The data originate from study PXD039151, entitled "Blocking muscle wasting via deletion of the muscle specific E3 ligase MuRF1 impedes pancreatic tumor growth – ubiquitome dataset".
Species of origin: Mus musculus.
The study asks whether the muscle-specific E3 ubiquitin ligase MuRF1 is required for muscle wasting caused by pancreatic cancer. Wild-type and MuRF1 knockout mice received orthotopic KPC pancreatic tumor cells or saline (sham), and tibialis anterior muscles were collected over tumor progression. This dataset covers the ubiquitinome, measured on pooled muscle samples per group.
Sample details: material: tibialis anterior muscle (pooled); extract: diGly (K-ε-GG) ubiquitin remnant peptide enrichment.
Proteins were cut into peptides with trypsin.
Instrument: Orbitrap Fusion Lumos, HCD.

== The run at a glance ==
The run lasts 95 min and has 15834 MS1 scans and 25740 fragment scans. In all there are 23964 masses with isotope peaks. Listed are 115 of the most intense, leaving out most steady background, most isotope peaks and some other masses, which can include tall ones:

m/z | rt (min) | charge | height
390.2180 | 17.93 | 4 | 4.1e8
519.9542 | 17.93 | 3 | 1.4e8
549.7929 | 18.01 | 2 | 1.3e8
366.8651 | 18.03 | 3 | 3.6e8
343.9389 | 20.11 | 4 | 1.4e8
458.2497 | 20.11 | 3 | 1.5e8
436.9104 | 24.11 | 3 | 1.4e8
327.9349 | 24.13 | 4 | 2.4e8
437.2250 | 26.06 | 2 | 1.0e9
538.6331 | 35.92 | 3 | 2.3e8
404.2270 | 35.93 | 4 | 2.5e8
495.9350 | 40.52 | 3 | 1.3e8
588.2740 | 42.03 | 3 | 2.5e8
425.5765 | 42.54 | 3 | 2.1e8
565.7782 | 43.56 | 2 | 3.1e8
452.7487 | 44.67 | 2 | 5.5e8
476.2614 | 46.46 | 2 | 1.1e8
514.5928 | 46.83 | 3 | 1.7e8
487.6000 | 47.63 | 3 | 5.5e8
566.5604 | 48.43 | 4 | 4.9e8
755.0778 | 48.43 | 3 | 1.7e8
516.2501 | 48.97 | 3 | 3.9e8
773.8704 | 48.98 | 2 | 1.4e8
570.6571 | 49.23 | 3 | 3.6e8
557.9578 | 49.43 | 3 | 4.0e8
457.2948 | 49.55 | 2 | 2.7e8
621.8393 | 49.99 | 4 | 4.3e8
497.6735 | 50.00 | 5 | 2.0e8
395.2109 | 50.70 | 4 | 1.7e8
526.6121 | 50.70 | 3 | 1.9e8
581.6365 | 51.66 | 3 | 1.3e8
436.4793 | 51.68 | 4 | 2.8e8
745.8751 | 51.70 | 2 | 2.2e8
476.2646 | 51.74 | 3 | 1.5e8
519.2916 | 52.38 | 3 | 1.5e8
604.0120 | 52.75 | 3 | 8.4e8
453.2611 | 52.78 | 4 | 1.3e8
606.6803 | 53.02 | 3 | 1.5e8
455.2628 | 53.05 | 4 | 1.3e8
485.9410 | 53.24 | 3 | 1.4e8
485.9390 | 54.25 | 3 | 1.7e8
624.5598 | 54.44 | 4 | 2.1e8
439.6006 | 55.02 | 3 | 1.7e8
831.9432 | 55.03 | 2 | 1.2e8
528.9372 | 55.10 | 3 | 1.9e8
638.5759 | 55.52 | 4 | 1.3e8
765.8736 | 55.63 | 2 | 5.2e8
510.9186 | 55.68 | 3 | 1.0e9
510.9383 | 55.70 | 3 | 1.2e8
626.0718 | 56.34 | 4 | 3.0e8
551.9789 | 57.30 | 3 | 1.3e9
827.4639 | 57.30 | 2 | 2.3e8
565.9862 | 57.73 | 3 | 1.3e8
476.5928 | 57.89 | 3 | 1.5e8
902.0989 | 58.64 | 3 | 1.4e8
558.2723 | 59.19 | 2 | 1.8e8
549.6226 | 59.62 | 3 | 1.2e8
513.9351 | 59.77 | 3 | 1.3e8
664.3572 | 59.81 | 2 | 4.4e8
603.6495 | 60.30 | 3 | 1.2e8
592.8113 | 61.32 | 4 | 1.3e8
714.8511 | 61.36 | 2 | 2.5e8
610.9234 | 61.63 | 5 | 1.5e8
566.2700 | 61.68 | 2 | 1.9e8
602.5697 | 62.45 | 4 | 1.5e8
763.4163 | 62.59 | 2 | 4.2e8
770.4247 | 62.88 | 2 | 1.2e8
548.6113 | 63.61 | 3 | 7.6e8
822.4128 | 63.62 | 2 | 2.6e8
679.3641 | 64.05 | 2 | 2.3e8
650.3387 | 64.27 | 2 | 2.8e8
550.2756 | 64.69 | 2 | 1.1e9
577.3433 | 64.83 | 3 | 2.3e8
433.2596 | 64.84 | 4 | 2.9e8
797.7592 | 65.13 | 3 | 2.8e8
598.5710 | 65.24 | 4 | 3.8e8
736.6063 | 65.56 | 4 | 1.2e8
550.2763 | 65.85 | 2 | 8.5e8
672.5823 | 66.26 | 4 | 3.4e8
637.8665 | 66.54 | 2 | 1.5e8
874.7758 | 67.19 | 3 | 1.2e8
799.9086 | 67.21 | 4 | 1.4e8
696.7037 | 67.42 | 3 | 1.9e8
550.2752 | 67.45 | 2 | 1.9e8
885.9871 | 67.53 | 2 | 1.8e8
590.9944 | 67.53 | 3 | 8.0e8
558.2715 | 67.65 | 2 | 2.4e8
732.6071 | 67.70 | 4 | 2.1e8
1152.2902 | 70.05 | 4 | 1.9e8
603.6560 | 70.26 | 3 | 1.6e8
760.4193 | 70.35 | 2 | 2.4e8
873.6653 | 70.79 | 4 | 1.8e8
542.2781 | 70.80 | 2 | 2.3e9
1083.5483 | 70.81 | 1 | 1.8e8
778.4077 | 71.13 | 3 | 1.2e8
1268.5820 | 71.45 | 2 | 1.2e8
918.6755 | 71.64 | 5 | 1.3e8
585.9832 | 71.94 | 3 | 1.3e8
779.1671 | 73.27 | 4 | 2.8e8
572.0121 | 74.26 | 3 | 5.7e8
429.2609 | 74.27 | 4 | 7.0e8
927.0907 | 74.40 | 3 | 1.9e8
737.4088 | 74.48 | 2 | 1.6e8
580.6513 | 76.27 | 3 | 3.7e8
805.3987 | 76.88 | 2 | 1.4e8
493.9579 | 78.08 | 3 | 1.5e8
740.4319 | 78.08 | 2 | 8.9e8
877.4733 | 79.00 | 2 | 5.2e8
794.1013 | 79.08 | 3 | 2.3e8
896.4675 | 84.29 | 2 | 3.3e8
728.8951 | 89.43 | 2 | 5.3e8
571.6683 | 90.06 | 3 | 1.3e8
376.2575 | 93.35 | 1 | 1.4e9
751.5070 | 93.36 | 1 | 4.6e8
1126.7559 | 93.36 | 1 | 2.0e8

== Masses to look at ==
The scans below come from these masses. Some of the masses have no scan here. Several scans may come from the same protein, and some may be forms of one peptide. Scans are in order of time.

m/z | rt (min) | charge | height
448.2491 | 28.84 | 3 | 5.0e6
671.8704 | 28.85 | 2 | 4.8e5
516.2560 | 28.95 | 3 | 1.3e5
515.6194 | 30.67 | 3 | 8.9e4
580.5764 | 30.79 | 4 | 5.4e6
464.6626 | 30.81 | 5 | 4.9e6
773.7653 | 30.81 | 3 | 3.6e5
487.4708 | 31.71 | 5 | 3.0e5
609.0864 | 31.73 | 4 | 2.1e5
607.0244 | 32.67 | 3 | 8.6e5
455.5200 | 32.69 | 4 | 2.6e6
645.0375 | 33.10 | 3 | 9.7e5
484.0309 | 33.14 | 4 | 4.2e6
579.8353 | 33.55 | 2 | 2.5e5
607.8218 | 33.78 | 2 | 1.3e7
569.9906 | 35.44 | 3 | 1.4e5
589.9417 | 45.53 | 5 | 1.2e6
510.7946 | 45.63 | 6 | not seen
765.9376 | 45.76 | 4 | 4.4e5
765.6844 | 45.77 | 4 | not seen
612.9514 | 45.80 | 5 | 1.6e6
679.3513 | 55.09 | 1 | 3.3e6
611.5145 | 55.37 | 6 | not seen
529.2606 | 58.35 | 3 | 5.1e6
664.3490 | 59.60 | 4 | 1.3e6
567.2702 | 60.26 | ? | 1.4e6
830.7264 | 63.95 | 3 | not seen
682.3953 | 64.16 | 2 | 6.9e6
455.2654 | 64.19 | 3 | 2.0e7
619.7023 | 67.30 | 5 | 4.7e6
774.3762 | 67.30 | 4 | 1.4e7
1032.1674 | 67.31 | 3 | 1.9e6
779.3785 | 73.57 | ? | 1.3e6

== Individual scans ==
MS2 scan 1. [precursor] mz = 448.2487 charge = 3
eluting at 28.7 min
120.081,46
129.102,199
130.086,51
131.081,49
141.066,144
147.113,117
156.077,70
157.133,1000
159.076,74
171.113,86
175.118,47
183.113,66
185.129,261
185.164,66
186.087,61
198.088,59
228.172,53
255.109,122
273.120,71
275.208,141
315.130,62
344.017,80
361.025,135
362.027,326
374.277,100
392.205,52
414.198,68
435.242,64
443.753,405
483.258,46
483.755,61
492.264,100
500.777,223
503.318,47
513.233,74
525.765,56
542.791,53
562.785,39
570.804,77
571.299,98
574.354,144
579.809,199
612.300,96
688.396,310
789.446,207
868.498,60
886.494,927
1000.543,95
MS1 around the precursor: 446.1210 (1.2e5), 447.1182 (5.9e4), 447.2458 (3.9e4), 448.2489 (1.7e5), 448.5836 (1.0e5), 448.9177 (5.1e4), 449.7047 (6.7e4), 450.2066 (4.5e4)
Ranking:
#1 ALGTNPTNAEVKK: almost certain, 99%
Peaks accounted for:
- y1 +K, 147.11
- y2 +K, 275.21
- y3 +V, 374.28
- y4 +E, 503.32
- y5 +A, 574.35
- y6 +N, 688.40
- y7 +T, 789.45
- y8 +P, 886.49
- y8++, 443.75
- y9 +N, 1000.54
- y9++, 500.78
- y11++ +GT, 579.81
- b2 +AL, 185.13
- y1-H2O, 129.10
- y1-NH3, 130.09
- y8-H2O, 868.50
- y8-NH3++, 435.24
- y9-NH3++, 492.26
- y10-NH3++, 542.79
- y11-H2O++, 570.80
- y11-NH3++, 571.30
- a2, 157.13
- int. GT-CO, 131.08
- int. GT-H2O, 141.07
- int. GT, 159.08
- int. LG, 171.11
- int. NA, 186.09
- int. VK, 228.17
- int. GTN-H2O, 255.11
- int. GTN, 273.12
- int. NAE, 315.13
- int. TNPT, 414.20
- int. PTNAE, 513.23
- int. PTNAEV, 612.30

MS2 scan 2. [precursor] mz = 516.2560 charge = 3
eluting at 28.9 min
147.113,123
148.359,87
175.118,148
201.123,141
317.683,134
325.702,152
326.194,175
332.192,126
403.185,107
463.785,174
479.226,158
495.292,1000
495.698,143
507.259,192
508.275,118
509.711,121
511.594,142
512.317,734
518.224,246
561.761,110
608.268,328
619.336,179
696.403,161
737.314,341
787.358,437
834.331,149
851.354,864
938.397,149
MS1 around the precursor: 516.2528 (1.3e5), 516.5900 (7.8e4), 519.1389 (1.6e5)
Ranking:
#1 KVLGNPSNEEM[Oxidation]NAK: almost certain, 99%
Peaks accounted for:
- y1 +K, 147.11
- y3 +NA, 332.19
- y4 +M[Oxidation], 479.23
- y5 +E, 608.27
- y6 +E, 737.31
- y7 +N, 851.35
- y8 +S, 938.40
- y9++ +P, 518.22
- b5, 512.32
- b7 +PS, 696.40
- y2-NH3, 201.12
- y7-CH4SO, 787.36
- y7-NH3, 834.33
- y9-NH3++, 509.71
- b5-NH3, 495.29

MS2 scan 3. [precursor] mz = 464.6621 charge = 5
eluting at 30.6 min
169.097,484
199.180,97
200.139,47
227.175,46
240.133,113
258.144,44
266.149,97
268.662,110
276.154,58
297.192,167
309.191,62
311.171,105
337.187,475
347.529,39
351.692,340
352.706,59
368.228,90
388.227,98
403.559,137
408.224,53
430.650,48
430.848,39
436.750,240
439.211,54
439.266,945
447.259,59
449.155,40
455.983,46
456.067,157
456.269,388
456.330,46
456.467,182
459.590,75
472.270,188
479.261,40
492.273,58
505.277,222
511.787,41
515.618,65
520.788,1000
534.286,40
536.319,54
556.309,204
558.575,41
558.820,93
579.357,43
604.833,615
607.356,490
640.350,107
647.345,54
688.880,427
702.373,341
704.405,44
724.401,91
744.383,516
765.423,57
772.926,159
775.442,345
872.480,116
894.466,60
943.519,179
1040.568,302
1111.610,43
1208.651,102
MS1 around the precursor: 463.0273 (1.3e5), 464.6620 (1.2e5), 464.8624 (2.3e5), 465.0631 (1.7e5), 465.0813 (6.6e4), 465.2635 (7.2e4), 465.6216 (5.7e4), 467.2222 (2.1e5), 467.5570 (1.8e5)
Ranking:
#1 KPAAAPAPAPAPAPAPAKPK[GG]EEK: almost certain, 98%
Peaks accounted for:
- y2 +EK, 276.15
- y4 +K[GG]E, 647.35
- y5 +P, 744.38
- y6 +K, 872.48
- y8+++ +PA, 347.53
- y10 +PA, 1208.65
- y10+++, 403.56
- y12+++ +PA, 459.59
- y14++ +PA, 772.93
- y14+++, 515.62
- b3 +KPA, 297.19
- b4 +A, 368.23
- b5 +A, 439.27
- b6 +P, 536.32
- b6++, 268.66
- b7 +A, 607.36
- b8 +P, 704.41
- b8++, 352.71
- b9 +A, 775.44
- b9++, 388.23
- b10++ +P, 436.75
- b11 +A, 943.52
- b11++, 472.27
- b12 +P, 1040.57
- b12++, 520.79
- b13 +A, 1111.61
- b13++, 556.31
- b14++ +P, 604.83
- b15++ +A, 640.35
- b16++ +P, 688.88
- b17++ +A, 724.40
- y2-H2O, 258.14
- b12-H2O++, 511.79
- a7, 579.36
- int. PA, 169.10
- int. AK, 200.14
- int. PAA, 240.13
- int. PAP, 266.15
- int. PAAA, 311.17
- int. APAP, 337.19
- int. PAAAP, 408.22
- int. PAAAPA, 479.26
- int. PAPAPA, 505.28
- int. PAKPK[GG]E, 765.42

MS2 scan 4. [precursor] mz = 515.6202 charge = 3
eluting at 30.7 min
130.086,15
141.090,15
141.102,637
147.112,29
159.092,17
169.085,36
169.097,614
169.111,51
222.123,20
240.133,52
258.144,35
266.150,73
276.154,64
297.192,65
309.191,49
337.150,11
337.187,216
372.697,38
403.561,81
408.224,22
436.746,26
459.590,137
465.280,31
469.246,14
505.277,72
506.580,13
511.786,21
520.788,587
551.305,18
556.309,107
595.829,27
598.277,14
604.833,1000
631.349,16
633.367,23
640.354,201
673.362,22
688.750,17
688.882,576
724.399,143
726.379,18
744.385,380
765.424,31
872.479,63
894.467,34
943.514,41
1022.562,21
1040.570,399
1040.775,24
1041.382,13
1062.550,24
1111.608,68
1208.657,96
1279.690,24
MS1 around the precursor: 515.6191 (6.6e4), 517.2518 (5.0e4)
Against scan 3, this peptide measures about 774.44 Da lighter. Shared peaks include scan 3's y2, y5, y6, y10 and y12+++.
Ranking:
#1 PAPAPAPAKPK[GG]EEK: almost certain, 99%
Peaks accounted for:
- y1 +K, 147.11
- y2 +E, 276.15
- y5 +PK[GG]E, 744.39
- y5++, 372.70
- y6 +K, 872.48
- y6++, 436.75
- y7 +A, 943.51
- y8 +P, 1040.57
- y8++, 520.79
- y9 +A, 1111.61
- y9++, 556.31
- y10 +P, 1208.66
- y10++, 604.83
- y11 +A, 1279.69
- y11++, 640.35
- y12++ +P, 688.88
- y12+++, 459.59
- y13++ +A, 724.40
- b2 +PA, 169.10
- b3 +P, 266.15
- b4 +A, 337.19
- b6 +PA, 505.28
- b8 +PA, 673.36
- y1-NH3, 130.09
- y2-H2O, 258.14
- y5-H2O, 726.38
- y8-H2O, 1022.56
- y8-H2O++, 511.79
- y10-H2O++, 595.83
- y11-H2O++, 631.35
- a2, 141.10
- a4, 309.19
- int. APA, 240.13
- int. PAK, 297.19
- int. PAPAK, 465.28
- int. PK[GG]EE, 598.28
- int. PAKPK[GG]E, 765.42

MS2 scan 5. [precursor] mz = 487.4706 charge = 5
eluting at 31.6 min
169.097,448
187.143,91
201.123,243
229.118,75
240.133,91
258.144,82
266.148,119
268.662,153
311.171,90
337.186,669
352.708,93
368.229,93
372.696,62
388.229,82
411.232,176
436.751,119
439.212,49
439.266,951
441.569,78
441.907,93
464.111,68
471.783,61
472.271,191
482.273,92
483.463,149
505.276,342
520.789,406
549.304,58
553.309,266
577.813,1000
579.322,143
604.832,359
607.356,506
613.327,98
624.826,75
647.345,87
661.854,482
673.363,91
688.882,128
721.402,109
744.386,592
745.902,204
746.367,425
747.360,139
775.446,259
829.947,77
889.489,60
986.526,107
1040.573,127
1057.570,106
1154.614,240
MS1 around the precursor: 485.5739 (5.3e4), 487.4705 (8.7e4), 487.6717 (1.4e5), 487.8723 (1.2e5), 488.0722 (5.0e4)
Relative to scan 3, the neutral mass is about 114.04 Da heavier. Shared peaks include scan 3's b10++, b11++, b12, b12++, b14++, b16++, y4 and y5. Moved by the same mass, divided by the ion's charge: scan 3's y6 to 986.53, y10+++ to 441.57, y14++ to 829.95.
Ranking:
#1 KPAAAPAPAPAPAPAPAK[GG]PK[GG]EEK: highly likely, 90%
Peaks accounted for:
- y4, 647.35
- y5 +P, 744.39
- y5++, 372.70
- y6 +K[GG], 986.53
- y7 +A, 1057.57
- y8 +P, 1154.61
- y8++, 577.81
- y9++ +A, 613.33
- y10++ +P, 661.85
- y10+++, 441.57
- y12++ +PA, 745.90
- y14++ +PA, 829.95
- b4, 368.23
- b5 +A, 439.27
- b6++ +P, 268.66
- b7 +A, 607.36
- b8++ +P, 352.71
- b9 +A, 775.45
- b9++, 388.23
- b10++ +P, 436.75
- b11++ +A, 472.27
- b12 +P, 1040.57
- b12++, 520.79
- b14++ +AP, 604.83
- b16++ +AP, 688.88
- y2-H2O, 258.14
- int. PA, 169.10
- int. PAA, 240.13
- int. PAP, 266.15
- int. PAAA, 311.17
- int. APAP, 337.19
- int. PAK[GG], 411.23
- int. APAK[GG], 482.27
- int. PAPAPA, 505.28
- int. PAPAK[GG], 579.32
- y10+++ iso1, 441.91

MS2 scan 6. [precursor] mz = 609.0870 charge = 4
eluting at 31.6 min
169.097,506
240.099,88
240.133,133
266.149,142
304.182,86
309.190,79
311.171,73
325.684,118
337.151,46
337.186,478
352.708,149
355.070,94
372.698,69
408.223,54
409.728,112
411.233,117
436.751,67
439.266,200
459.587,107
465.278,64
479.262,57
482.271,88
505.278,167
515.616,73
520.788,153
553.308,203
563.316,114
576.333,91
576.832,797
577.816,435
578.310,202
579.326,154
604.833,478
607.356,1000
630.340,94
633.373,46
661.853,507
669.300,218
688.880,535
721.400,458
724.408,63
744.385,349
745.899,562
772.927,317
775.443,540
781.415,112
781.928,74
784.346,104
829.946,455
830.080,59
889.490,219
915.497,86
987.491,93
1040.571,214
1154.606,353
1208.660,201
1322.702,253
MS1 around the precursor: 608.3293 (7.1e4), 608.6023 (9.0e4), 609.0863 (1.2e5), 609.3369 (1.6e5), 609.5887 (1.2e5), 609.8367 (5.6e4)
Ranking:
#1 K[GG]PAAAPAPAPAPAPAPAKPK[GG]EEK: about even, 50%
#2 KPAAAPAPAPAPAPAPAK[GG]PK[GG]EEK: less likely, 10%
Fragments explained for the first candidate:
- y5, 744.39
- y5++, 372.70
- y6++ +K, 436.75
- y8 +PA, 1040.57
- y8++, 520.79
- y10 +PA, 1208.66
- y10++, 604.83
- y12++ +PA, 688.88
- y12+++, 459.59
- y13++ +A, 724.41
- y14++ +P, 772.93
- y14+++, 515.62
- b3 +K[GG]PA, 411.23
- b4 +A, 482.27
- b5 +A, 553.31
- b6++ +P, 325.68
- b7 +A, 721.40
- b8++ +P, 409.73
- b9 +A, 889.49
- b12++ +PAP, 577.82
- b14 +AP, 1322.70
- b14++, 661.85
- b16++ +AP, 745.90
- b17++ +A, 781.42
- int. PA, 169.10
- int. PAA, 240.13
- int. PAP, 266.15
- int. PAAA, 311.17
- int. APAP, 337.19
- int. PAAAP, 408.22
- int. PAPAK, 465.28
- int. PAAAPA, 479.26
- int. PAPAPA, 505.28

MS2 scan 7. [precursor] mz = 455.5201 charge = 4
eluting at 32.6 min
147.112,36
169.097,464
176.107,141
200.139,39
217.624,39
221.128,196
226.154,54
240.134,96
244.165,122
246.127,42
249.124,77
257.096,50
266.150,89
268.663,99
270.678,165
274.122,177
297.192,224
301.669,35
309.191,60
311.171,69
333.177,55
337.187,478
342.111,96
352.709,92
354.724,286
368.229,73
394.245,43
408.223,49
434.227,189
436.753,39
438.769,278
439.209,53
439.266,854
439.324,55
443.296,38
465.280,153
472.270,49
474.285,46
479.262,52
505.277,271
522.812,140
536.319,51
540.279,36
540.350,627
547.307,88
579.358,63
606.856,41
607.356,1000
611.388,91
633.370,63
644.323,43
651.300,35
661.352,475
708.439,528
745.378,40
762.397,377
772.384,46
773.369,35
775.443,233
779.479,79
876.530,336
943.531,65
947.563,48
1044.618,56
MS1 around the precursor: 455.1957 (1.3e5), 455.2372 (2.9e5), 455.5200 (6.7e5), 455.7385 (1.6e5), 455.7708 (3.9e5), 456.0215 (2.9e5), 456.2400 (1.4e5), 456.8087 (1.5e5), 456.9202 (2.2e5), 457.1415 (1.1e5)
Against scan 3, the neutral mass is about 500.22 Da lighter. Shared peaks include scan 3's b6, b6++, b7, b8++, b9, b10++, b11 and b11++. Shifted by that mass, divided by the ion's charge: that scan's y5 to 244.17 (y2 here), y10 to 708.44 (y7 here), y14++ to 522.81 (y11++ here).
Ranking:
#1 KPAAAPAPAPAPAPAPAKPK: almost certain, 99%
Peaks accounted for:
- y1 +K, 147.11
- y2 +P, 244.17
- y4 +AK, 443.30
- y5 +P, 540.35
- y5++, 270.68
- y6 +A, 611.39
- y7 +P, 708.44
- y7++, 354.72
- y8 +A, 779.48
- y9 +P, 876.53
- y9++, 438.77
- y10 +A, 947.56
- y10++, 474.29
- y11 +P, 1044.62
- y11++, 522.81
- y13++ +PA, 606.86
- b2 +KP, 226.15
- b3 +A, 297.19
- b4 +A, 368.23
- b5 +A, 439.27
- b6 +P, 536.32
- b6++, 268.66
- b7 +A, 607.36
- b8++ +P, 352.71
- b9 +A, 775.44
- b10++ +P, 436.75
- b11 +A, 943.53
- b11++, 472.27
- b4-NH3++, 176.11
- b13-H2O++, 547.31
- a7, 579.36
- int. PA, 169.10
- int. AK, 200.14
- int. PAA, 240.13
- int. PAP, 266.15
- int. PAAA, 311.17
- int. APAP, 337.19
- int. PAKP, 394.25
- int. PAAAP, 408.22
- int. PAPAK, 465.28
- int. PAAAPA, 479.26
- int. PAPAPA, 505.28

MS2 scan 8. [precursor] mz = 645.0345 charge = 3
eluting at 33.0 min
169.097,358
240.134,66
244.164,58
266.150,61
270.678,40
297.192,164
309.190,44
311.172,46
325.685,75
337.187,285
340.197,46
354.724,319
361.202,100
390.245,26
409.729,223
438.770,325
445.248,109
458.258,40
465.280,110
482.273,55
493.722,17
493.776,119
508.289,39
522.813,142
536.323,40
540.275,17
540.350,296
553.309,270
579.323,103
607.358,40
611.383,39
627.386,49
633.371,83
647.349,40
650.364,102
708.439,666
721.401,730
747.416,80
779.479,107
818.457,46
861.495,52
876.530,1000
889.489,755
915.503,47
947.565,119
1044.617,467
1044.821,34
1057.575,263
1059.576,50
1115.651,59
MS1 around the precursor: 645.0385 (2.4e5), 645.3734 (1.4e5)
Against scan 7, the neutral mass is about 114.03 Da heavier. The peaks in common include scan 7's y7, y7++, y8, y9, y9++, y10, y11 and y11++. Moved by the same mass, divided by the ion's charge: that scan's b5 to 553.31, b6 to 650.36, b6++ to 325.69, b7 to 721.40, b8++ to 409.73.
Ranking:
#1 K[GG]PAAAPAPAPAPAPAPAKPK: highly likely, 90%
Peaks accounted for:
- y2 +PK, 244.16
- y5 +PAK, 540.35
- y5++, 270.68
- y6 +A, 611.38
- y7 +P, 708.44
- y7++, 354.72
- y8 +A, 779.48
- y8++, 390.25
- y9 +P, 876.53
- y9++, 438.77
- y10 +A, 947.57
- y11 +P, 1044.62
- y11++, 522.81
- y12 +A, 1115.65
- b2 +K[GG]P, 340.20
- b4 +AA, 482.27
- b5 +A, 553.31
- b6 +P, 650.36
- b6++, 325.69
- b7 +A, 721.40
- b7++, 361.20
- b8 +P, 818.46
- b8++, 409.73
- b9 +A, 889.49
- b9++, 445.25
- b10++ +P, 493.78
- b11 +A, 1057.58
- a9, 861.50
- int. PA, 169.10
- int. PAA, 240.13
- int. PAP, 266.15
- int. PAK, 297.19
- int. PAAA, 311.17
- int. APAP, 337.19
- int. PAPAK, 465.28

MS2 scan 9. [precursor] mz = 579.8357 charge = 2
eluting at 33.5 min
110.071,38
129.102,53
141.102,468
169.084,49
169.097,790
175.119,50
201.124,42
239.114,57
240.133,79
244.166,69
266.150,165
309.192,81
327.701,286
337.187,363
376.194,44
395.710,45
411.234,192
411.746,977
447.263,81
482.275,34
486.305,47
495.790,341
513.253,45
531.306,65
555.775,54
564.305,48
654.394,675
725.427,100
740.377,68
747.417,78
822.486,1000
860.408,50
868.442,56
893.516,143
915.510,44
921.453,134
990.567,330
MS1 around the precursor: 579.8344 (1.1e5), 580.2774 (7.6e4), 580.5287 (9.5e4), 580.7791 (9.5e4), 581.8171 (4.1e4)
Against scan 4, this peptide measures about 386.18 Da lighter. Shared peaks include that scan's b2, b3 and b4. Moved by the same mass, divided by the ion's charge: scan 4's y6 to 486.31 (y3 here), y8 to 654.39 (y5 here), y8++ to 327.70 (y5++ here), y9 to 725.43 (y6 here), y10 to 822.49 (y7 here).
Ranking:
#1 PAPAPAPAK[GG]PK: almost certain, 98%
Peaks accounted for:
- y2 +PK, 244.17
- y3 +K[GG], 486.31
- y5 +PA, 654.39
- y5++, 327.70
- y6 +A, 725.43
- y7 +P, 822.49
- y7++, 411.75
- y8 +A, 893.52
- y8++, 447.26
- y9 +P, 990.57
- y9++, 495.79
- y10++ +A, 531.31
- b2 +PA, 169.10
- b3 +P, 266.15
- b4 +A, 337.19
- b9, 915.51
- y1-H2O, 129.10
- a2, 141.10
- a4, 309.19
- int. APA, 240.13
- int. PAK[GG], 411.23
- int. APAK[GG], 482.28

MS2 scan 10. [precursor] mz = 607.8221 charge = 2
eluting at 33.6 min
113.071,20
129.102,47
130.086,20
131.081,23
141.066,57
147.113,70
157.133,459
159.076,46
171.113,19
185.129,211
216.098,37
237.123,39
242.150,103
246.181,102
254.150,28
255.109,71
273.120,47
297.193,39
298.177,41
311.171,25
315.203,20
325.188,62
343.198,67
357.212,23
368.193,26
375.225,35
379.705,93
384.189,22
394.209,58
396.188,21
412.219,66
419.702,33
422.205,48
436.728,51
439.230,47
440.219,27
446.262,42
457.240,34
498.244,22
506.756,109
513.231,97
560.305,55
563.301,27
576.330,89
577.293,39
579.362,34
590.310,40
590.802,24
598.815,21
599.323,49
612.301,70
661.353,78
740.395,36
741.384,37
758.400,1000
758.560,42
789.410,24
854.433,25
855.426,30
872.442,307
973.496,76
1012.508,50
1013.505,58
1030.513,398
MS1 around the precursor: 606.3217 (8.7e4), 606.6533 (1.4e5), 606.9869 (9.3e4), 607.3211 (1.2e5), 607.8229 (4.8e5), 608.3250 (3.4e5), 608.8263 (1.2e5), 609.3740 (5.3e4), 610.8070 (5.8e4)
Compared with scan 1, the neutral mass is about 128.09 Da lighter. Recurring here: that scan's b2 and y1. Moved by the same mass: scan 1's y3 to 246.18 (y2 here), y4 to 375.23 (y3 here), y5 to 446.26 (y4 here), y6 to 560.31 (y5 here), y7 to 661.35 (y6 here).
Ranking:
#1 ALGTNPTNAEVK: almost certain, 99%
Peaks accounted for:
- y1 +K, 147.11
- y2 +V, 246.18
- y3 +E, 375.23
- y4 +A, 446.26
- y5 +N, 560.31
- y6 +T, 661.35
- y7 +P, 758.40
- y7++, 379.71
- y8 +N, 872.44
- y8++, 436.73
- y9 +T, 973.50
- y10 +G, 1030.51
- b2 +AL, 185.13
- b3 +G, 242.15
- b4 +T, 343.20
- b5 +N, 457.24
- y1-H2O, 129.10
- y1-NH3, 130.09
- y3-H2O, 357.21
- y7-H2O, 740.40
- y7-NH3, 741.38
- y8-H2O, 854.43
- y8-NH3, 855.43
- y10-H2O, 1012.51
- y10-H2O++, 506.76
- y11-H2O++, 563.30
- b4-H2O, 325.19
- b5-H2O, 439.23
- b5-NH3, 440.22
- a2, 157.13
- a4, 315.20
- prec-H2O++, 598.82
- int. GT-CO, 131.08
- int. GT-H2O, 141.07
- int. GT, 159.08
- int. LG, 171.11
- int. TN, 216.10
- int. GTN-H2O, 255.11
- int. GTN, 273.12
- int. PTNA, 384.19
- int. PTNAE, 513.23
- int. PTNAEV, 612.30
- y10-H2O iso1, 1013.51

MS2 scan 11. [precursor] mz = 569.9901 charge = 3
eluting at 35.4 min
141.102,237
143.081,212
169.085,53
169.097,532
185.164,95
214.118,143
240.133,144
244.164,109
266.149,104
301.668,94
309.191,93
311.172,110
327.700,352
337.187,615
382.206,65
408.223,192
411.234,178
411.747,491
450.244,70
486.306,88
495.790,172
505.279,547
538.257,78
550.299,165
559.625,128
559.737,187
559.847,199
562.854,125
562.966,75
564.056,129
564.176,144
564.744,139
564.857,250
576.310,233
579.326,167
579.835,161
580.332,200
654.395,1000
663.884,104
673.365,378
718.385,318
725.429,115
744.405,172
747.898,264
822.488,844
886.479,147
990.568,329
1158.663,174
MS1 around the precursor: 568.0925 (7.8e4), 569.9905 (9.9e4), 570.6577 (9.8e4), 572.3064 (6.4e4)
Compared with scan 9, this peptide measures about 549.29 Da heavier. Shared peaks include scan 9's y3, y5, y5++, y6, y7, y7++, y9 and y9++. Shifted by that mass: scan 9's b2 to 718.39 (b9 here), b4 to 886.48 (b11 here).
Ranking:
#1 AAAPAPAPAPAPAPAK[GG]PK: almost certain, 98%
Peaks accounted for:
- y2 +PK, 244.16
- y3 +K[GG], 486.31
- y5 +PA, 654.40
- y5++, 327.70
- y6 +A, 725.43
- y7 +P, 822.49
- y7++, 411.75
- y9 +PA, 990.57
- y9++, 495.79
- y11 +PA, 1158.66
- y11++, 579.84
- y13++ +PA, 663.88
- b2 +AA, 143.08
- b3 +A, 214.12
- b4 +P, 311.17
- b5 +A, 382.21
- b7 +PA, 550.30
- b9 +PA, 718.39
- b11 +PA, 886.48
- int. AP-CO, 141.10
- int. AP, 169.10
- int. AAP, 240.13
- int. PAP, 266.15
- int. APAP, 337.19
- int. PAK[GG], 411.23
- int. PAPAPA, 505.28
- int. PAPAK[GG], 579.33
- y11++ iso1, 580.33

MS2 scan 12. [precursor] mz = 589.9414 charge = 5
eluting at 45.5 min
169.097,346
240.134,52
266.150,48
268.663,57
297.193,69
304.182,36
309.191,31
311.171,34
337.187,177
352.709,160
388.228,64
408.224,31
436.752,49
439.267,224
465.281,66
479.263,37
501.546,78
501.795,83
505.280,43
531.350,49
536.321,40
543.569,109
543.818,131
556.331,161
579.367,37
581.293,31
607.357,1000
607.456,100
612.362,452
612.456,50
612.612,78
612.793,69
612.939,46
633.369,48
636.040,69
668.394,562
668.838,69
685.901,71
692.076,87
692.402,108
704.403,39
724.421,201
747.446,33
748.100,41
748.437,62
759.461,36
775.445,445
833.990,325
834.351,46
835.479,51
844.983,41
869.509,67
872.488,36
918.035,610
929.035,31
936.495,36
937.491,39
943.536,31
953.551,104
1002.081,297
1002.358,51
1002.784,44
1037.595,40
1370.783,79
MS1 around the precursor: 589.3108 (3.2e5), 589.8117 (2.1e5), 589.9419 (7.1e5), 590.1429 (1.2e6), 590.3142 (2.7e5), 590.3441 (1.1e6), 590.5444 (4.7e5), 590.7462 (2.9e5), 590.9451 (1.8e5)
Relative to scan 7, the neutral mass is about 1126.62 Da heavier. Shared peaks include that scan's b5, b6, b6++, b7, b8++, b9, b10++ and b11. Moved by the same mass, divided by the ion's charge: that scan's y2 to 1370.78 (y12 here), y5++ to 833.99 (y15++ here), y7++ to 918.04 (y17++ here), y9++ to 1002.08 (y19++ here), y10++ to 1037.60 (y20++ here).
Ranking:
#1 KPAAAPAPAPAPAPAPAKPKEEKIDLSAIK: almost certain, 99%
Peaks accounted for:
- y5, 531.35
- y7 +ID, 759.46
- y12, 1370.78
- y12++, 685.90
- y15++ +PAK, 833.99
- y15+++, 556.33
- y16++ +A, 869.51
- y17++ +P, 918.04
- y17+++, 612.36
- y18++ +A, 953.55
- y18+++, 636.04
- y19++ +P, 1002.08
- y19+++, 668.39
- y20++ +A, 1037.60
- y20+++, 692.08
- y21+++ +P, 724.42
- y22+++ +A, 748.10
- b3 +KPA, 297.19
- b5 +AA, 439.27
- b6 +P, 536.32
- b6++, 268.66
- b7 +A, 607.36
- b7++, 304.18
- b8 +P, 704.40
- b8++, 352.71
- b9 +A, 775.45
- b9++, 388.23
- b10 +P, 872.49
- b10++, 436.75
- b11 +A, 943.54
- int. PA, 169.10
- int. PAA, 240.13
- int. PAP, 266.15
- int. PAAA, 311.17
- int. APAP, 337.19
- int. PAAAP, 408.22
- int. PAPAK, 465.28
- int. PAAAPA, 479.26
- int. PAPAPA, 505.28
- y22+++ iso1, 748.44

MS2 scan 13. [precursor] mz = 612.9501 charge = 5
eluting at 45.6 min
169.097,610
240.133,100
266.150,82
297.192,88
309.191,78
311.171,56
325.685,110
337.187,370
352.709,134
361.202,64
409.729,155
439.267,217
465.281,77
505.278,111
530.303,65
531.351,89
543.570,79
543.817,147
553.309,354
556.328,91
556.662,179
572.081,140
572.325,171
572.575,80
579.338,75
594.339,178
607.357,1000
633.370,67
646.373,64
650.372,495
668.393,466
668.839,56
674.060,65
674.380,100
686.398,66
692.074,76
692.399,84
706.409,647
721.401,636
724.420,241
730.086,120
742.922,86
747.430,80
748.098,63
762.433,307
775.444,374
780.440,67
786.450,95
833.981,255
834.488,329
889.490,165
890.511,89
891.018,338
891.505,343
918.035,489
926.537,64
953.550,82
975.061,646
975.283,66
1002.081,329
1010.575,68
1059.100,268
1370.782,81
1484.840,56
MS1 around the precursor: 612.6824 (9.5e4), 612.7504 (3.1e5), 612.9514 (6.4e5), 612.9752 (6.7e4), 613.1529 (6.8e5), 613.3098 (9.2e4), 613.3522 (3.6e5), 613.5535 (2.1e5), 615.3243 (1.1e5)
Ranking:
#1 KPAAAPAPAPAPAPAPAKPK[GG]EEKIDLSAIK via the M+1 peak: about even, 55%
#2 KPAAAPAPAPAPAPAPAKPKEEK[GG]IDLSAIK via the M+1 peak: less likely, 20%
#3 K[GG]PAAAPAPAPAPAPAPAKPKEEKIDLSAIK via the M+1 peak: less likely, 10%
#4 KPAAAPAPAPAPAPAPAK[GG]PKEEKIDLSAIK via the M+1 peak: less likely, 5%
Fragments explained for the first candidate:
- y5, 531.35
- y6 +D, 646.37
- y12, 1484.84
- y12++, 742.92
- y15++ +PAK, 891.02
- y15+++, 594.34
- y16++ +A, 926.54
- y17++ +P, 975.06
- y17+++, 650.37
- y18++ +A, 1010.58
- y18+++, 674.06
- y19++ +P, 1059.10
- y19+++, 706.41
- y20+++ +A, 730.09
- y21+++ +P, 762.43
- b3 +KPA, 297.19
- b5 +AA, 439.27
- b7 +PA, 607.36
- b8++ +P, 352.71
- b9 +A, 775.44
- b17++, 724.42
- y14-NH3++, 833.98
- y16-NH3++, 918.04
- y18-NH3++, 1002.08
- b8-H2O, 686.40
- int. PA, 169.10
- int. PAA, 240.13
- int. PAP, 266.15
- int. PAAA, 311.17
- int. APAP, 337.19
- int. PAPAK, 465.28
- int. PAPAPA, 505.28
- y14-NH3++ iso1, 834.49

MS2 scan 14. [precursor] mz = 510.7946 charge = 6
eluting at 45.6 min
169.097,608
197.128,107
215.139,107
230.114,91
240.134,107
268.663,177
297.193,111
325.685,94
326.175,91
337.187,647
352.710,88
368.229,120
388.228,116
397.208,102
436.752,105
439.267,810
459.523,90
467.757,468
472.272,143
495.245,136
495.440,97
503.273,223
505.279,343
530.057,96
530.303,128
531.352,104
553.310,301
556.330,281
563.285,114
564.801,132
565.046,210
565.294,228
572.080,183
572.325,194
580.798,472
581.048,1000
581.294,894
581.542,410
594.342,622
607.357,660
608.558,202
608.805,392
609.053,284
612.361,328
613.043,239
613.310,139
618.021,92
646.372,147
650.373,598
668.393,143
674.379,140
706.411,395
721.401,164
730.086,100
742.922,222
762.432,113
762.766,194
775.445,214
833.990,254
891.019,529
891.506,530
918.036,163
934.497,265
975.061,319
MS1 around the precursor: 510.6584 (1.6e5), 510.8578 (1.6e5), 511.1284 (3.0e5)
Relative to scan 12, the neutral mass is about 114.05 Da heavier. Shared peaks include scan 12's b5, b6++, b7, b8++, b9, b9++, b10++ and y5. Moved by the same mass, divided by the ion's charge: that scan's y12++ to 742.92, y15++ to 891.02, y15+++ to 594.34, y17++ to 975.06, y17+++ to 650.37.
Ranking:
#1 KPAAAPAPAPAPAPAPAKPK[GG]EEKIDLSAIK: more likely than not, 65%
#2 KPAAAPAPAPAPAPAPAKPKEEK[GG]IDLSAIK: less likely, 30%
Fragments explained for the first candidate:
- y5, 531.35
- y6 +D, 646.37
- y12++, 742.92
- y15++ +PAK, 891.02
- y15+++, 594.34
- y16+++ +A, 618.02
- y17++ +P, 975.06
- y17+++, 650.37
- y19+++ +PA, 706.41
- y20+++ +A, 730.09
- y21+++ +P, 762.43
- b3 +KPA, 297.19
- b4 +A, 368.23
- b5 +A, 439.27
- b6++ +P, 268.66
- b7 +A, 607.36
- b8++ +P, 352.71
- b9 +A, 775.45
- b9++, 388.23
- b10++ +P, 436.75
- b11++ +A, 472.27
- int. PAA, 240.13
- int. APAP, 337.19
- int. PAPAPA, 505.28
- y21+++ iso1, 762.77

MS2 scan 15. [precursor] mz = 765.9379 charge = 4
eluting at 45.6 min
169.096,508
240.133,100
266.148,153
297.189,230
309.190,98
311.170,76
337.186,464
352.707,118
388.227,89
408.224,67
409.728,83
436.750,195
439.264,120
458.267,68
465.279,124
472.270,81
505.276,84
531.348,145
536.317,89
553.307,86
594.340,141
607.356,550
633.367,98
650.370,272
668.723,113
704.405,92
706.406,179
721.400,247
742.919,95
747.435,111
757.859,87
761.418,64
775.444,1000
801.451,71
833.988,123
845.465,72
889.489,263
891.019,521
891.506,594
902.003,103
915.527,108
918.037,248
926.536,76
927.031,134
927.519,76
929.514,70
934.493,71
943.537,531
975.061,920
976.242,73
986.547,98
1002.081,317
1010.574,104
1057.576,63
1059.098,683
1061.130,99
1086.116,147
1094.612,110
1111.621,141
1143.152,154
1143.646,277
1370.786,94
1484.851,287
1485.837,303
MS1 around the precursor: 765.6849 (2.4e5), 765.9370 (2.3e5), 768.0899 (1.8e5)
Ranking:
#1 KPAAAPAPAPAPAPAPAKPKEEK[GG]IDLSAIK via the M+1 peak: less likely, 35%
#2 KPAAAPAPAPAPAPAPAKPK[GG]EEKIDLSAIK via the M+1 peak: less likely, 30%
#3 KPAAAPAPAPAPAPAPAK[GG]PKEEKIDLSAIK via the M+1 peak: less likely, 25%
Fragments explained for the first candidate:
- y5, 531.35
- y12++, 742.92
- y15++ +PAK, 891.02
- y15+++, 594.34
- y16++ +A, 926.54
- y17++ +P, 975.06
- y17+++, 650.37
- y18++ +A, 1010.57
- y19++ +P, 1059.10
- y19+++, 706.41
- y20++ +A, 1094.61
- y21++ +P, 1143.15
- b3 +KPA, 297.19
- b5 +AA, 439.26
- b6 +P, 536.32
- b7 +A, 607.36
- b8 +P, 704.41
- b8++, 352.71
- b9 +A, 775.44
- b9++, 388.23
- b10++ +P, 436.75
- b11 +A, 943.54
- b11++, 472.27
- b13 +PA, 1111.62
- y20-NH3++, 1086.12
- prec-NH3++++, 761.42
- int. PA, 169.10
- int. PAA, 240.13
- int. PAP, 266.15
- int. PAAA, 311.17
- int. APAP, 337.19
- int. PAAAP, 408.22
- int. PAPAK, 465.28
- int. PAPAPA, 505.28
- y16++ iso1, 927.03
- y21++ iso1, 1143.65

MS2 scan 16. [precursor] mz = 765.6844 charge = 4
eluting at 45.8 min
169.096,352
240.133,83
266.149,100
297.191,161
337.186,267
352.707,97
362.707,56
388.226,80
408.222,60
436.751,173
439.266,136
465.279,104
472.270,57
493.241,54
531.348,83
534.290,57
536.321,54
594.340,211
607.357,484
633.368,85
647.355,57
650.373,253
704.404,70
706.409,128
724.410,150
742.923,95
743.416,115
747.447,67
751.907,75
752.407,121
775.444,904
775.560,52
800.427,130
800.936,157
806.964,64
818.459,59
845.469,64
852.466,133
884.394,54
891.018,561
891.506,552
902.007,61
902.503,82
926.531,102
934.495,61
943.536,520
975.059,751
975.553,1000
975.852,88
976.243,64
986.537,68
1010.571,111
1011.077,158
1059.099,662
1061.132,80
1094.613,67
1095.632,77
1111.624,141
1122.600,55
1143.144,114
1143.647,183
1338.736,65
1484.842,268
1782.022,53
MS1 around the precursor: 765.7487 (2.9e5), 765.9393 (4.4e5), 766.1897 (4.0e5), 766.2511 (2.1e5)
Ranking:
#1 KPAAAPAPAPAPAPAPAKPKEEK[GG]IDLSAIK: about even, 50%
#2 KPAAAPAPAPAPAPAPAKPK[GG]EEKIDLSAIK: about even, 45%
Fragments explained for the first candidate:
- y5, 531.35
- y12, 1484.84
- y12++, 742.92
- y13++ +K, 806.96
- y15++ +PA, 891.02
- y15+++, 594.34
- y16++ +A, 926.53
- y17++ +P, 975.06
- y17+++, 650.37
- y18++ +A, 1010.57
- y19++ +P, 1059.10
- y19+++, 706.41
- y20++ +A, 1094.61
- y21++ +P, 1143.14
- y23+++ +PA, 818.46
- b3 +KPA, 297.19
- b5 +AA, 439.27
- b6 +P, 536.32
- b7 +A, 607.36
- b8 +P, 704.40
- b8++, 352.71
- b9 +A, 775.44
- b9++, 388.23
- b10++ +P, 436.75
- b11 +A, 943.54
- b11++, 472.27
- b13 +PA, 1111.62
- b17++, 724.41
- a9, 747.45
- int. PA, 169.10
- int. PAA, 240.13
- int. PAP, 266.15
- int. APAP, 337.19
- int. PAAAP, 408.22
- int. PAPAK, 465.28
- y17++ iso1, 975.55
- y18++ iso1, 1011.08
- y21++ iso1, 1143.65

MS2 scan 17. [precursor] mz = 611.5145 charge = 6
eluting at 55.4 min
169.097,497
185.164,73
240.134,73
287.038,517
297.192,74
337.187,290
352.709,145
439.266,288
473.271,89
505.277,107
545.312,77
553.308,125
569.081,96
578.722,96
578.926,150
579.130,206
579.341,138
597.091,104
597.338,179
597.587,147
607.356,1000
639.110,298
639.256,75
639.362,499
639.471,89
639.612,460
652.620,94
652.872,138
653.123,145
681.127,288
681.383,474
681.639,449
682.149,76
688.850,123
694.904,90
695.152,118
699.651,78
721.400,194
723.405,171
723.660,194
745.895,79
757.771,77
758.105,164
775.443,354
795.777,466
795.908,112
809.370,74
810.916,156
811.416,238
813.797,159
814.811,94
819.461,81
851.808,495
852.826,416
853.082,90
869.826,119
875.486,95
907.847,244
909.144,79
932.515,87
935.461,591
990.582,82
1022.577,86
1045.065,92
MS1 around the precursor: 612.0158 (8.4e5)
Ranking:
#1 KPAAAPAPAPAPAPAPAKPKEEKIDLSAIKIEFSK[GG]: less likely, 30%
#2 KPAAAPAPAPAPAPAPAKPK[GG]EEKIDLSAIKIEFSK: less likely, 30%
#3 KPAAAPAPAPAPAPAPAK[GG]PKEEKIDLSAIKIEFSK: less likely, 20%
#4 KPAAAPAPAPAPAPAPAKPKEEK[GG]IDLSAIKIEFSK: less likely, 10%
Fragments explained for the first candidate:
- y15++, 932.52
- y17++ +PK, 1045.07
- y20+++ +PAK, 795.78
- y21+++ +A, 819.46
- y22+++ +P, 851.81
- y23+++ +A, 875.49
- y24+++ +P, 907.85
- b3 +KPA, 297.19
- b5 +AA, 439.27
- b7 +PA, 607.36
- b8++ +P, 352.71
- b9 +A, 775.44
- b12-H2O, 1022.58
- int. PAA, 240.13
- int. APAP, 337.19
- int. PAPAPA, 505.28

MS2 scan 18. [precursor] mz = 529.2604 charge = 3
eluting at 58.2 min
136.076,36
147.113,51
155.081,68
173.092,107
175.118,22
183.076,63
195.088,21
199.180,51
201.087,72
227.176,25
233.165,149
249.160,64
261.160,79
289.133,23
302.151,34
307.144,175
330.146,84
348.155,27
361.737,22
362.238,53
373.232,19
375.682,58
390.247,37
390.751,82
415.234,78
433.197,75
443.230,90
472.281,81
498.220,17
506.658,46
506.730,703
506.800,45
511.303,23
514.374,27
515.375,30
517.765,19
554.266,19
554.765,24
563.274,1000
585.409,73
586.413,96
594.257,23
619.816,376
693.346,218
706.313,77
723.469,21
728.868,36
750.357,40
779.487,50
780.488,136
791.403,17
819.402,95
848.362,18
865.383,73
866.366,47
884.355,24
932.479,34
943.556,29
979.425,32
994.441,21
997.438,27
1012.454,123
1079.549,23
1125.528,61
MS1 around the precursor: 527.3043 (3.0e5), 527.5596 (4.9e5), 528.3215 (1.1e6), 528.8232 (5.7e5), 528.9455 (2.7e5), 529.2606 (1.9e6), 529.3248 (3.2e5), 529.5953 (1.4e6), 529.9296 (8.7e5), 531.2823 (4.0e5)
Ranking:
#1 EAFLLFDRTGEC[Carbamidomethyl]K: almost certain, 99%
Peaks accounted for:
- y1 +K, 147.11
- y2 +C[Carbamidomethyl], 307.14
- y5 +TGE, 594.26
- y6 +R, 750.36
- y6++, 375.68
- y7 +D, 865.38
- y7++, 433.20
- y8 +F, 1012.45
- y8++, 506.73
- y9 +L, 1125.53
- y9++, 563.27
- y10++ +L, 619.82
- y11++ +F, 693.35
- y12++ +A, 728.87
- b2 +EA, 201.09
- b3 +F, 348.16
- y2-H2O, 289.13
- y7-NH3, 848.36
- y8-H2O, 994.44
- y8-NH3++, 498.22
- y9-H2O++, 554.27
- y9-NH3++, 554.77
- b2-H2O, 183.08
- b3-H2O, 330.15
- b4-H2O, 443.23
- a2, 173.09
- int. LL-CO, 199.18
- int. LL, 227.18
- int. FL-CO, 233.17
- int. FL, 261.16

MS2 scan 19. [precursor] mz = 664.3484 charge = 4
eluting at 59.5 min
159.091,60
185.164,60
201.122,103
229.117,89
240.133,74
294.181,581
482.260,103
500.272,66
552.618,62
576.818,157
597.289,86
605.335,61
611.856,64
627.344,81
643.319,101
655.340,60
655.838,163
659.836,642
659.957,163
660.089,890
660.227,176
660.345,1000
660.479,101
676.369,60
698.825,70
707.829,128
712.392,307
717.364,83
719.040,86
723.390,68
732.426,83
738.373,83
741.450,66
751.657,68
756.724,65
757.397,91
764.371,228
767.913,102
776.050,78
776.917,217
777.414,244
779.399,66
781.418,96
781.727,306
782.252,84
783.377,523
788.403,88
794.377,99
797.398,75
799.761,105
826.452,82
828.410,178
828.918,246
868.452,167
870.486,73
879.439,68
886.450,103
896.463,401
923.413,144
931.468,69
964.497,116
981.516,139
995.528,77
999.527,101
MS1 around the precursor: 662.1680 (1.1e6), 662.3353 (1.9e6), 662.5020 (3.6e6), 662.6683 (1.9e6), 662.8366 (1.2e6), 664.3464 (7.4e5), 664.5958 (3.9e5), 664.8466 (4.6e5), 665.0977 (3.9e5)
Ranking:
#1 EEKIDLSAIKIEFSKEQQEDFK: highly likely, 90%
Peaks accounted for:
- y2 +FK, 294.18
- y6, 794.38
- y7 +E, 923.41
- y10++ +FSK, 643.32
- y11++ +E, 707.83
- y12++ +I, 764.37
- y13++ +K, 828.41
- y13+++, 552.62
- y18+++, 719.04
- y19+++ +I, 756.72
- b4, 500.27
- b8, 886.45
- b9 +I, 999.53
- y11-H2O++, 698.83
- b4-H2O, 482.26
- b5-H2O, 597.29
- b7-H2O, 797.40
- b8-H2O, 868.45
- b9-H2O, 981.52
- b11-H2O++, 611.86
- b12-H2O++, 676.37
- prec-H2O++++, 659.84
- prec-NH3++++, 660.09
- int. LS, 201.12
- int. ID, 229.12
- prec-NH3++++ iso1, 660.35
- y13++ iso1, 828.92

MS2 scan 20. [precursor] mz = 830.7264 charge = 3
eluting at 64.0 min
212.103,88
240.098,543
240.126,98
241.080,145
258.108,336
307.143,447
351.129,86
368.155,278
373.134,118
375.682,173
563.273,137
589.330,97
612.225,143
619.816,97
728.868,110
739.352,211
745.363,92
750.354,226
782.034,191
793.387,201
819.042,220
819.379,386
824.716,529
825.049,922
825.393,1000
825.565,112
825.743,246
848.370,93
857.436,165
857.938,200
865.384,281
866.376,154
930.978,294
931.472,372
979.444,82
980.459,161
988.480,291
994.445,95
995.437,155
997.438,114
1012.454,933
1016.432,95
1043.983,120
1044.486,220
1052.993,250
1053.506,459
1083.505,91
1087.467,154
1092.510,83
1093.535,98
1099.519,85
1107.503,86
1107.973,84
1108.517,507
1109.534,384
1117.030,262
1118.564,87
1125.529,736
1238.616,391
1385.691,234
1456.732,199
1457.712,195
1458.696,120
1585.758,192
Compared with scan 18, the neutral mass is about 904.40 Da heavier. Recurring here: scan 18's y6, y6++, y7, y8, y9, y9++, y10++ and y12++.
Ranking:
#1 EQQEDFKEAFLLFDRTGEC[Carbamidomethyl]K: almost certain, 99%
Peaks accounted for:
- y2 +C[Carbamidomethyl]K, 307.14
- y6, 750.35
- y6++, 375.68
- y7 +D, 865.38
- y8 +F, 1012.45
- y9 +L, 1125.53
- y9++, 563.27
- y10 +L, 1238.62
- y10++, 619.82
- y11 +F, 1385.69
- y12 +A, 1456.73
- y12++, 728.87
- y13 +E, 1585.76
- y13++, 793.39
- y14++ +K, 857.44
- y15++ +F, 930.98
- y16++ +D, 988.48
- y17++ +E, 1052.99
- y18++ +Q, 1117.03
- b2 +EQ, 258.11
- b18++, 1092.51
- y8-H2O, 994.45
- y8-NH3, 995.44
- y9-NH3, 1108.52
- y17-H2O++, 1043.98
- y17-NH3++, 1044.49
- b2-H2O, 240.10
- b2-NH3, 241.08
- b3-H2O, 368.16
- b5-H2O, 612.23
- b8-H2O, 1016.43
- b9-H2O, 1087.47
- b18-H2O++, 1083.51
- prec-H2O+++, 824.72
- prec-NH3+++, 825.05
- int. QED, 373.13
- y14++ iso1, 857.94
- y15++ iso1, 931.47

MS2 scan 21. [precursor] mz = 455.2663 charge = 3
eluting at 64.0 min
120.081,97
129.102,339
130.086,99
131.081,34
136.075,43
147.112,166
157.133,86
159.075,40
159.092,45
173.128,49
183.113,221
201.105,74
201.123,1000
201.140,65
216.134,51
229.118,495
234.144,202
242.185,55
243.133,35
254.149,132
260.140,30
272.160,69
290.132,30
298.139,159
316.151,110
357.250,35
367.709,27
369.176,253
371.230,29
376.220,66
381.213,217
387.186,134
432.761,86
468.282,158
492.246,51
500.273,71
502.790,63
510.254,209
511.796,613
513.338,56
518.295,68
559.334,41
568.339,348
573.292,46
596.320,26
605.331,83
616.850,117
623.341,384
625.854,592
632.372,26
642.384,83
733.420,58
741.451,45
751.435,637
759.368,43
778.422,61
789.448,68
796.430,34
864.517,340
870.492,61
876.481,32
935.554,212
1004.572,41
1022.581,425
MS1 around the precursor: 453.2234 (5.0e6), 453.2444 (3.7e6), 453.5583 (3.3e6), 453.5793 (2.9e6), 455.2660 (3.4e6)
Ranking:
#1 IDLSAIKIEFSK: almost certain, 99%
Peaks accounted for:
- y1 +K, 147.11
- y2 +S, 234.14
- y3 +F, 381.21
- y4 +E, 510.25
- y5 +I, 623.34
- y6 +K, 751.44
- y6++, 376.22
- y7 +I, 864.52
- y7++, 432.76
- y8 +A, 935.55
- y8++, 468.28
- y9 +S, 1022.58
- y9++, 511.80
- y10++ +L, 568.34
- y11++ +D, 625.85
- b2 +ID, 229.12
- b5 +LSA, 500.27
- b7 +IK, 741.45
- b7++, 371.23
- y1-H2O, 129.10
- y1-NH3, 130.09
- y2-H2O, 216.13
- y4-H2O, 492.25
- y5-H2O, 605.33
- y6-H2O, 733.42
- y6-NH3++, 367.71
- y9-H2O, 1004.57
- y9-H2O++, 502.79
- y10-H2O++, 559.33
- y11-H2O++, 616.85
- a2, 201.12
- int. SA-CO, 131.08
- int. SA, 159.08
- int. IK, 242.19
- int. IE, 243.13
- int. LSA-H2O, 254.15
- int. LSA, 272.16
- int. DLS-H2O, 298.14
- int. DLS, 316.15
- int. DLSA, 387.19
- int. KIEF, 518.30
- imm F, 120.08

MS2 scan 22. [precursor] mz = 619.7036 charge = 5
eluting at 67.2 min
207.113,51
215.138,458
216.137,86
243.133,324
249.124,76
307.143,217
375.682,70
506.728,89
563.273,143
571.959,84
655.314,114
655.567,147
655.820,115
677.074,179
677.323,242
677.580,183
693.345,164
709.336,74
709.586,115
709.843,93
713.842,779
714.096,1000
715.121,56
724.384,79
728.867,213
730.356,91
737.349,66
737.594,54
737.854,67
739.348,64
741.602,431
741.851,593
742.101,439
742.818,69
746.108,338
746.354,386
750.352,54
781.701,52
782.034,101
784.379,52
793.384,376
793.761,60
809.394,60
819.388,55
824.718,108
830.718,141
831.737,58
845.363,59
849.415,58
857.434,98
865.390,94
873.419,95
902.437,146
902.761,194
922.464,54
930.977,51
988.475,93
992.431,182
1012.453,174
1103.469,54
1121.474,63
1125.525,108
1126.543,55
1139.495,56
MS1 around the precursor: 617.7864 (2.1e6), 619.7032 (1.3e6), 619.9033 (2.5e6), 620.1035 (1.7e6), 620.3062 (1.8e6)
Relative to scan 20, this peptide measures about 604.32 Da heavier. Shared peaks include that scan's y8, y9, y9++, y12++, y13++, y14++, y15++ and y16++.
Ranking:
#1 IEFSKEQQEDFKEAFLLFDRTGEC[Carbamidomethyl]K: almost certain, 99%
Peaks accounted for:
- y2 +C[Carbamidomethyl]K, 307.14
- y6, 750.35
- y6++, 375.68
- y7 +D, 865.39
- y8 +F, 1012.45
- y8++, 506.73
- y9 +L, 1125.53
- y9++, 563.27
- y11++ +FL, 693.35
- y12++ +A, 728.87
- y13++ +E, 793.38
- y14++ +K, 857.43
- y14+++, 571.96
- y15++ +F, 930.98
- y16++ +D, 988.48
- y20+++, 830.72
- y21+++ +K, 873.42
- y22+++ +S, 902.44
- b2 +IE, 243.13
- y13-H2O++, 784.38
- y15-NH3++, 922.46
- b12-H2O++, 746.35
- a2, 215.14

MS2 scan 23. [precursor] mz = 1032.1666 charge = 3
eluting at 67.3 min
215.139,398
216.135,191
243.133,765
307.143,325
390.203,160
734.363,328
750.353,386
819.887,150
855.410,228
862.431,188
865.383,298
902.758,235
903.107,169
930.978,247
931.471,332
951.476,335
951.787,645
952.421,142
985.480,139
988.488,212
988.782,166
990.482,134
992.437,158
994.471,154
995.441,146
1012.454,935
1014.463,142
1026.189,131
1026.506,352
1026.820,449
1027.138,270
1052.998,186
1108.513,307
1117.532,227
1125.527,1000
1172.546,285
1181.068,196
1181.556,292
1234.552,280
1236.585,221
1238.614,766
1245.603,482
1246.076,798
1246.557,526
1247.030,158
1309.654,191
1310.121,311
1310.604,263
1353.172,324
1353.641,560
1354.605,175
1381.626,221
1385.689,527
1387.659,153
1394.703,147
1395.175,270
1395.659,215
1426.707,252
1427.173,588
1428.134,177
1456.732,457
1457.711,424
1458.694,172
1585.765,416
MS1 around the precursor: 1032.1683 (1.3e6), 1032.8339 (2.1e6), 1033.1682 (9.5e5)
Same neutral mass as scan 22, at another charge and at about the same time. The peaks in common include scan 22's b2, y2, y6, y7, y8, y9, y15++ and y16++.
Ranking:
#1 IEFSKEQQEDFKEAFLLFDRTGEC[Carbamidomethyl]K: almost certain, 99%
Peaks accounted for:
- y2 +C[Carbamidomethyl]K, 307.14
- y6, 750.35
- y7 +D, 865.38
- y8 +F, 1012.45
- y9 +L, 1125.53
- y10 +L, 1238.61
- y11 +F, 1385.69
- y12 +A, 1456.73
- y13 +E, 1585.77
- y15++ +FK, 930.98
- y16++ +D, 988.49
- y17++ +E, 1053.00
- y19++ +QQ, 1181.07
- y20++ +E, 1245.60
- y21++ +K, 1309.65
- y22++ +S, 1353.17
- y23++ +F, 1426.71
- y24+++ +E, 994.47
- b2 +IE, 243.13
- b3 +F, 390.20
- b6 +SKE, 734.36
- b7 +Q, 862.43
- b8 +Q, 990.48
- b10 +ED, 1234.55
- b11 +F, 1381.63
- b13++ +KE, 819.89
- b14++ +A, 855.41
- b16++ +FL, 985.48
- b23++, 1394.70
- y8-NH3, 995.44
- y9-NH3, 1108.51
- y19-NH3++, 1172.55
- y20-H2O++, 1236.59
- a2, 215.14
- a11, 1353.64
- prec-NH3+++, 1026.51
- int. SK, 216.14
- y15++ iso1, 931.47

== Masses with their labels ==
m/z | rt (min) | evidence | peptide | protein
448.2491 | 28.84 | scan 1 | ALGTNPTNAEVKK | Myl1
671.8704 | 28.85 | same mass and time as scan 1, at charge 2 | ALGTNPTNAEVKK | Myl1
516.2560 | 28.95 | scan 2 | KVLGNPSNEEM[Oxidation]NAK | Myl1
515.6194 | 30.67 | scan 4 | PAPAPAPAKPK[GG]EEK | Myl1
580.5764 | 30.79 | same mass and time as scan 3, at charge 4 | KPAAAPAPAPAPAPAPAKPK[GG]EEK | Myl1
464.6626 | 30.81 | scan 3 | KPAAAPAPAPAPAPAPAKPK[GG]EEK | Myl1
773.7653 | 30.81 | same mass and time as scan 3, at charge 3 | KPAAAPAPAPAPAPAPAKPK[GG]EEK | Myl1
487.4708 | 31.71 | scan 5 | KPAAAPAPAPAPAPAPAK[GG]PK[GG]EEK | Myl1
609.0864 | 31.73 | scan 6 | K[GG]PAAAPAPAPAPAPAPAKPK[GG]EEK (only a guess) | Myl1, if the peptide is right
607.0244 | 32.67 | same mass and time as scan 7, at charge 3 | KPAAAPAPAPAPAPAPAKPK | Myl1
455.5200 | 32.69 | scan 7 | KPAAAPAPAPAPAPAPAKPK | Myl1
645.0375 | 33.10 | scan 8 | K[GG]PAAAPAPAPAPAPAPAKPK | Myl1
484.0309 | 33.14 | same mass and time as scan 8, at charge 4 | K[GG]PAAAPAPAPAPAPAPAKPK | Myl1
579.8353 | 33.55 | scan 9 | PAPAPAPAK[GG]PK | Myl1
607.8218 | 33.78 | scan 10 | ALGTNPTNAEVK | Myl1
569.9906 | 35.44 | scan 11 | AAAPAPAPAPAPAPAK[GG]PK | Myl1
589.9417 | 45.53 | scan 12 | KPAAAPAPAPAPAPAPAKPKEEKIDLSAIK | Myl1
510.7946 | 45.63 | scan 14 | KPAAAPAPAPAPAPAPAKPK[GG]EEKIDLSAIK (site uncertain) | Myl1
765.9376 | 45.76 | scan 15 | KPAAAPAPAPAPAPAPAKPKEEK[GG]IDLSAIK via the M+1 peak (site uncertain) | Myl1
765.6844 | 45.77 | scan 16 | KPAAAPAPAPAPAPAPAKPKEEK[GG]IDLSAIK (site uncertain) | Myl1
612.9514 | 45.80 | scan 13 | KPAAAPAPAPAPAPAPAKPK[GG]EEKIDLSAIK via the M+1 peak (site uncertain) | Myl1
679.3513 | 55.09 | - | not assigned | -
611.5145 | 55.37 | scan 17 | KPAAAPAPAPAPAPAPAKPKEEKIDLSAIKIEFSK[GG] (site uncertain) | Myl1
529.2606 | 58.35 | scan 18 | EAFLLFDRTGEC[Carbamidomethyl]K | Myl1
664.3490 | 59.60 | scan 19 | EEKIDLSAIKIEFSKEQQEDFK | Myl1
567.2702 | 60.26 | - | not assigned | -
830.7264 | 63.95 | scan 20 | EQQEDFKEAFLLFDRTGEC[Carbamidomethyl]K | Myl1
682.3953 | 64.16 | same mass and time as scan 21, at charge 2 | IDLSAIKIEFSK | Myl1
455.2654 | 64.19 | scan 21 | IDLSAIKIEFSK | Myl1
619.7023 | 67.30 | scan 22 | IEFSKEQQEDFKEAFLLFDRTGEC[Carbamidomethyl]K | Myl1
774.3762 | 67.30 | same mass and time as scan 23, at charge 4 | IEFSKEQQEDFKEAFLLFDRTGEC[Carbamidomethyl]K | Myl1
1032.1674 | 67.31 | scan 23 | IEFSKEQQEDFKEAFLLFDRTGEC[Carbamidomethyl]K | Myl1
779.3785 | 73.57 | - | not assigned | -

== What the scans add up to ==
- Scans 1, 2, 3, 4, 5, 7, 8, 9, 10, 11, 12, 13, 14, 15, 16, 17, 18, 19, 20, 21, 22 and 23: 15 peptides of Myosin light chain 1/3, skeletal muscle isoform (Myl1, P05977). These scans cover residues 9-63 and 75-100 of its 188 residues. Scan 6 may belong here too.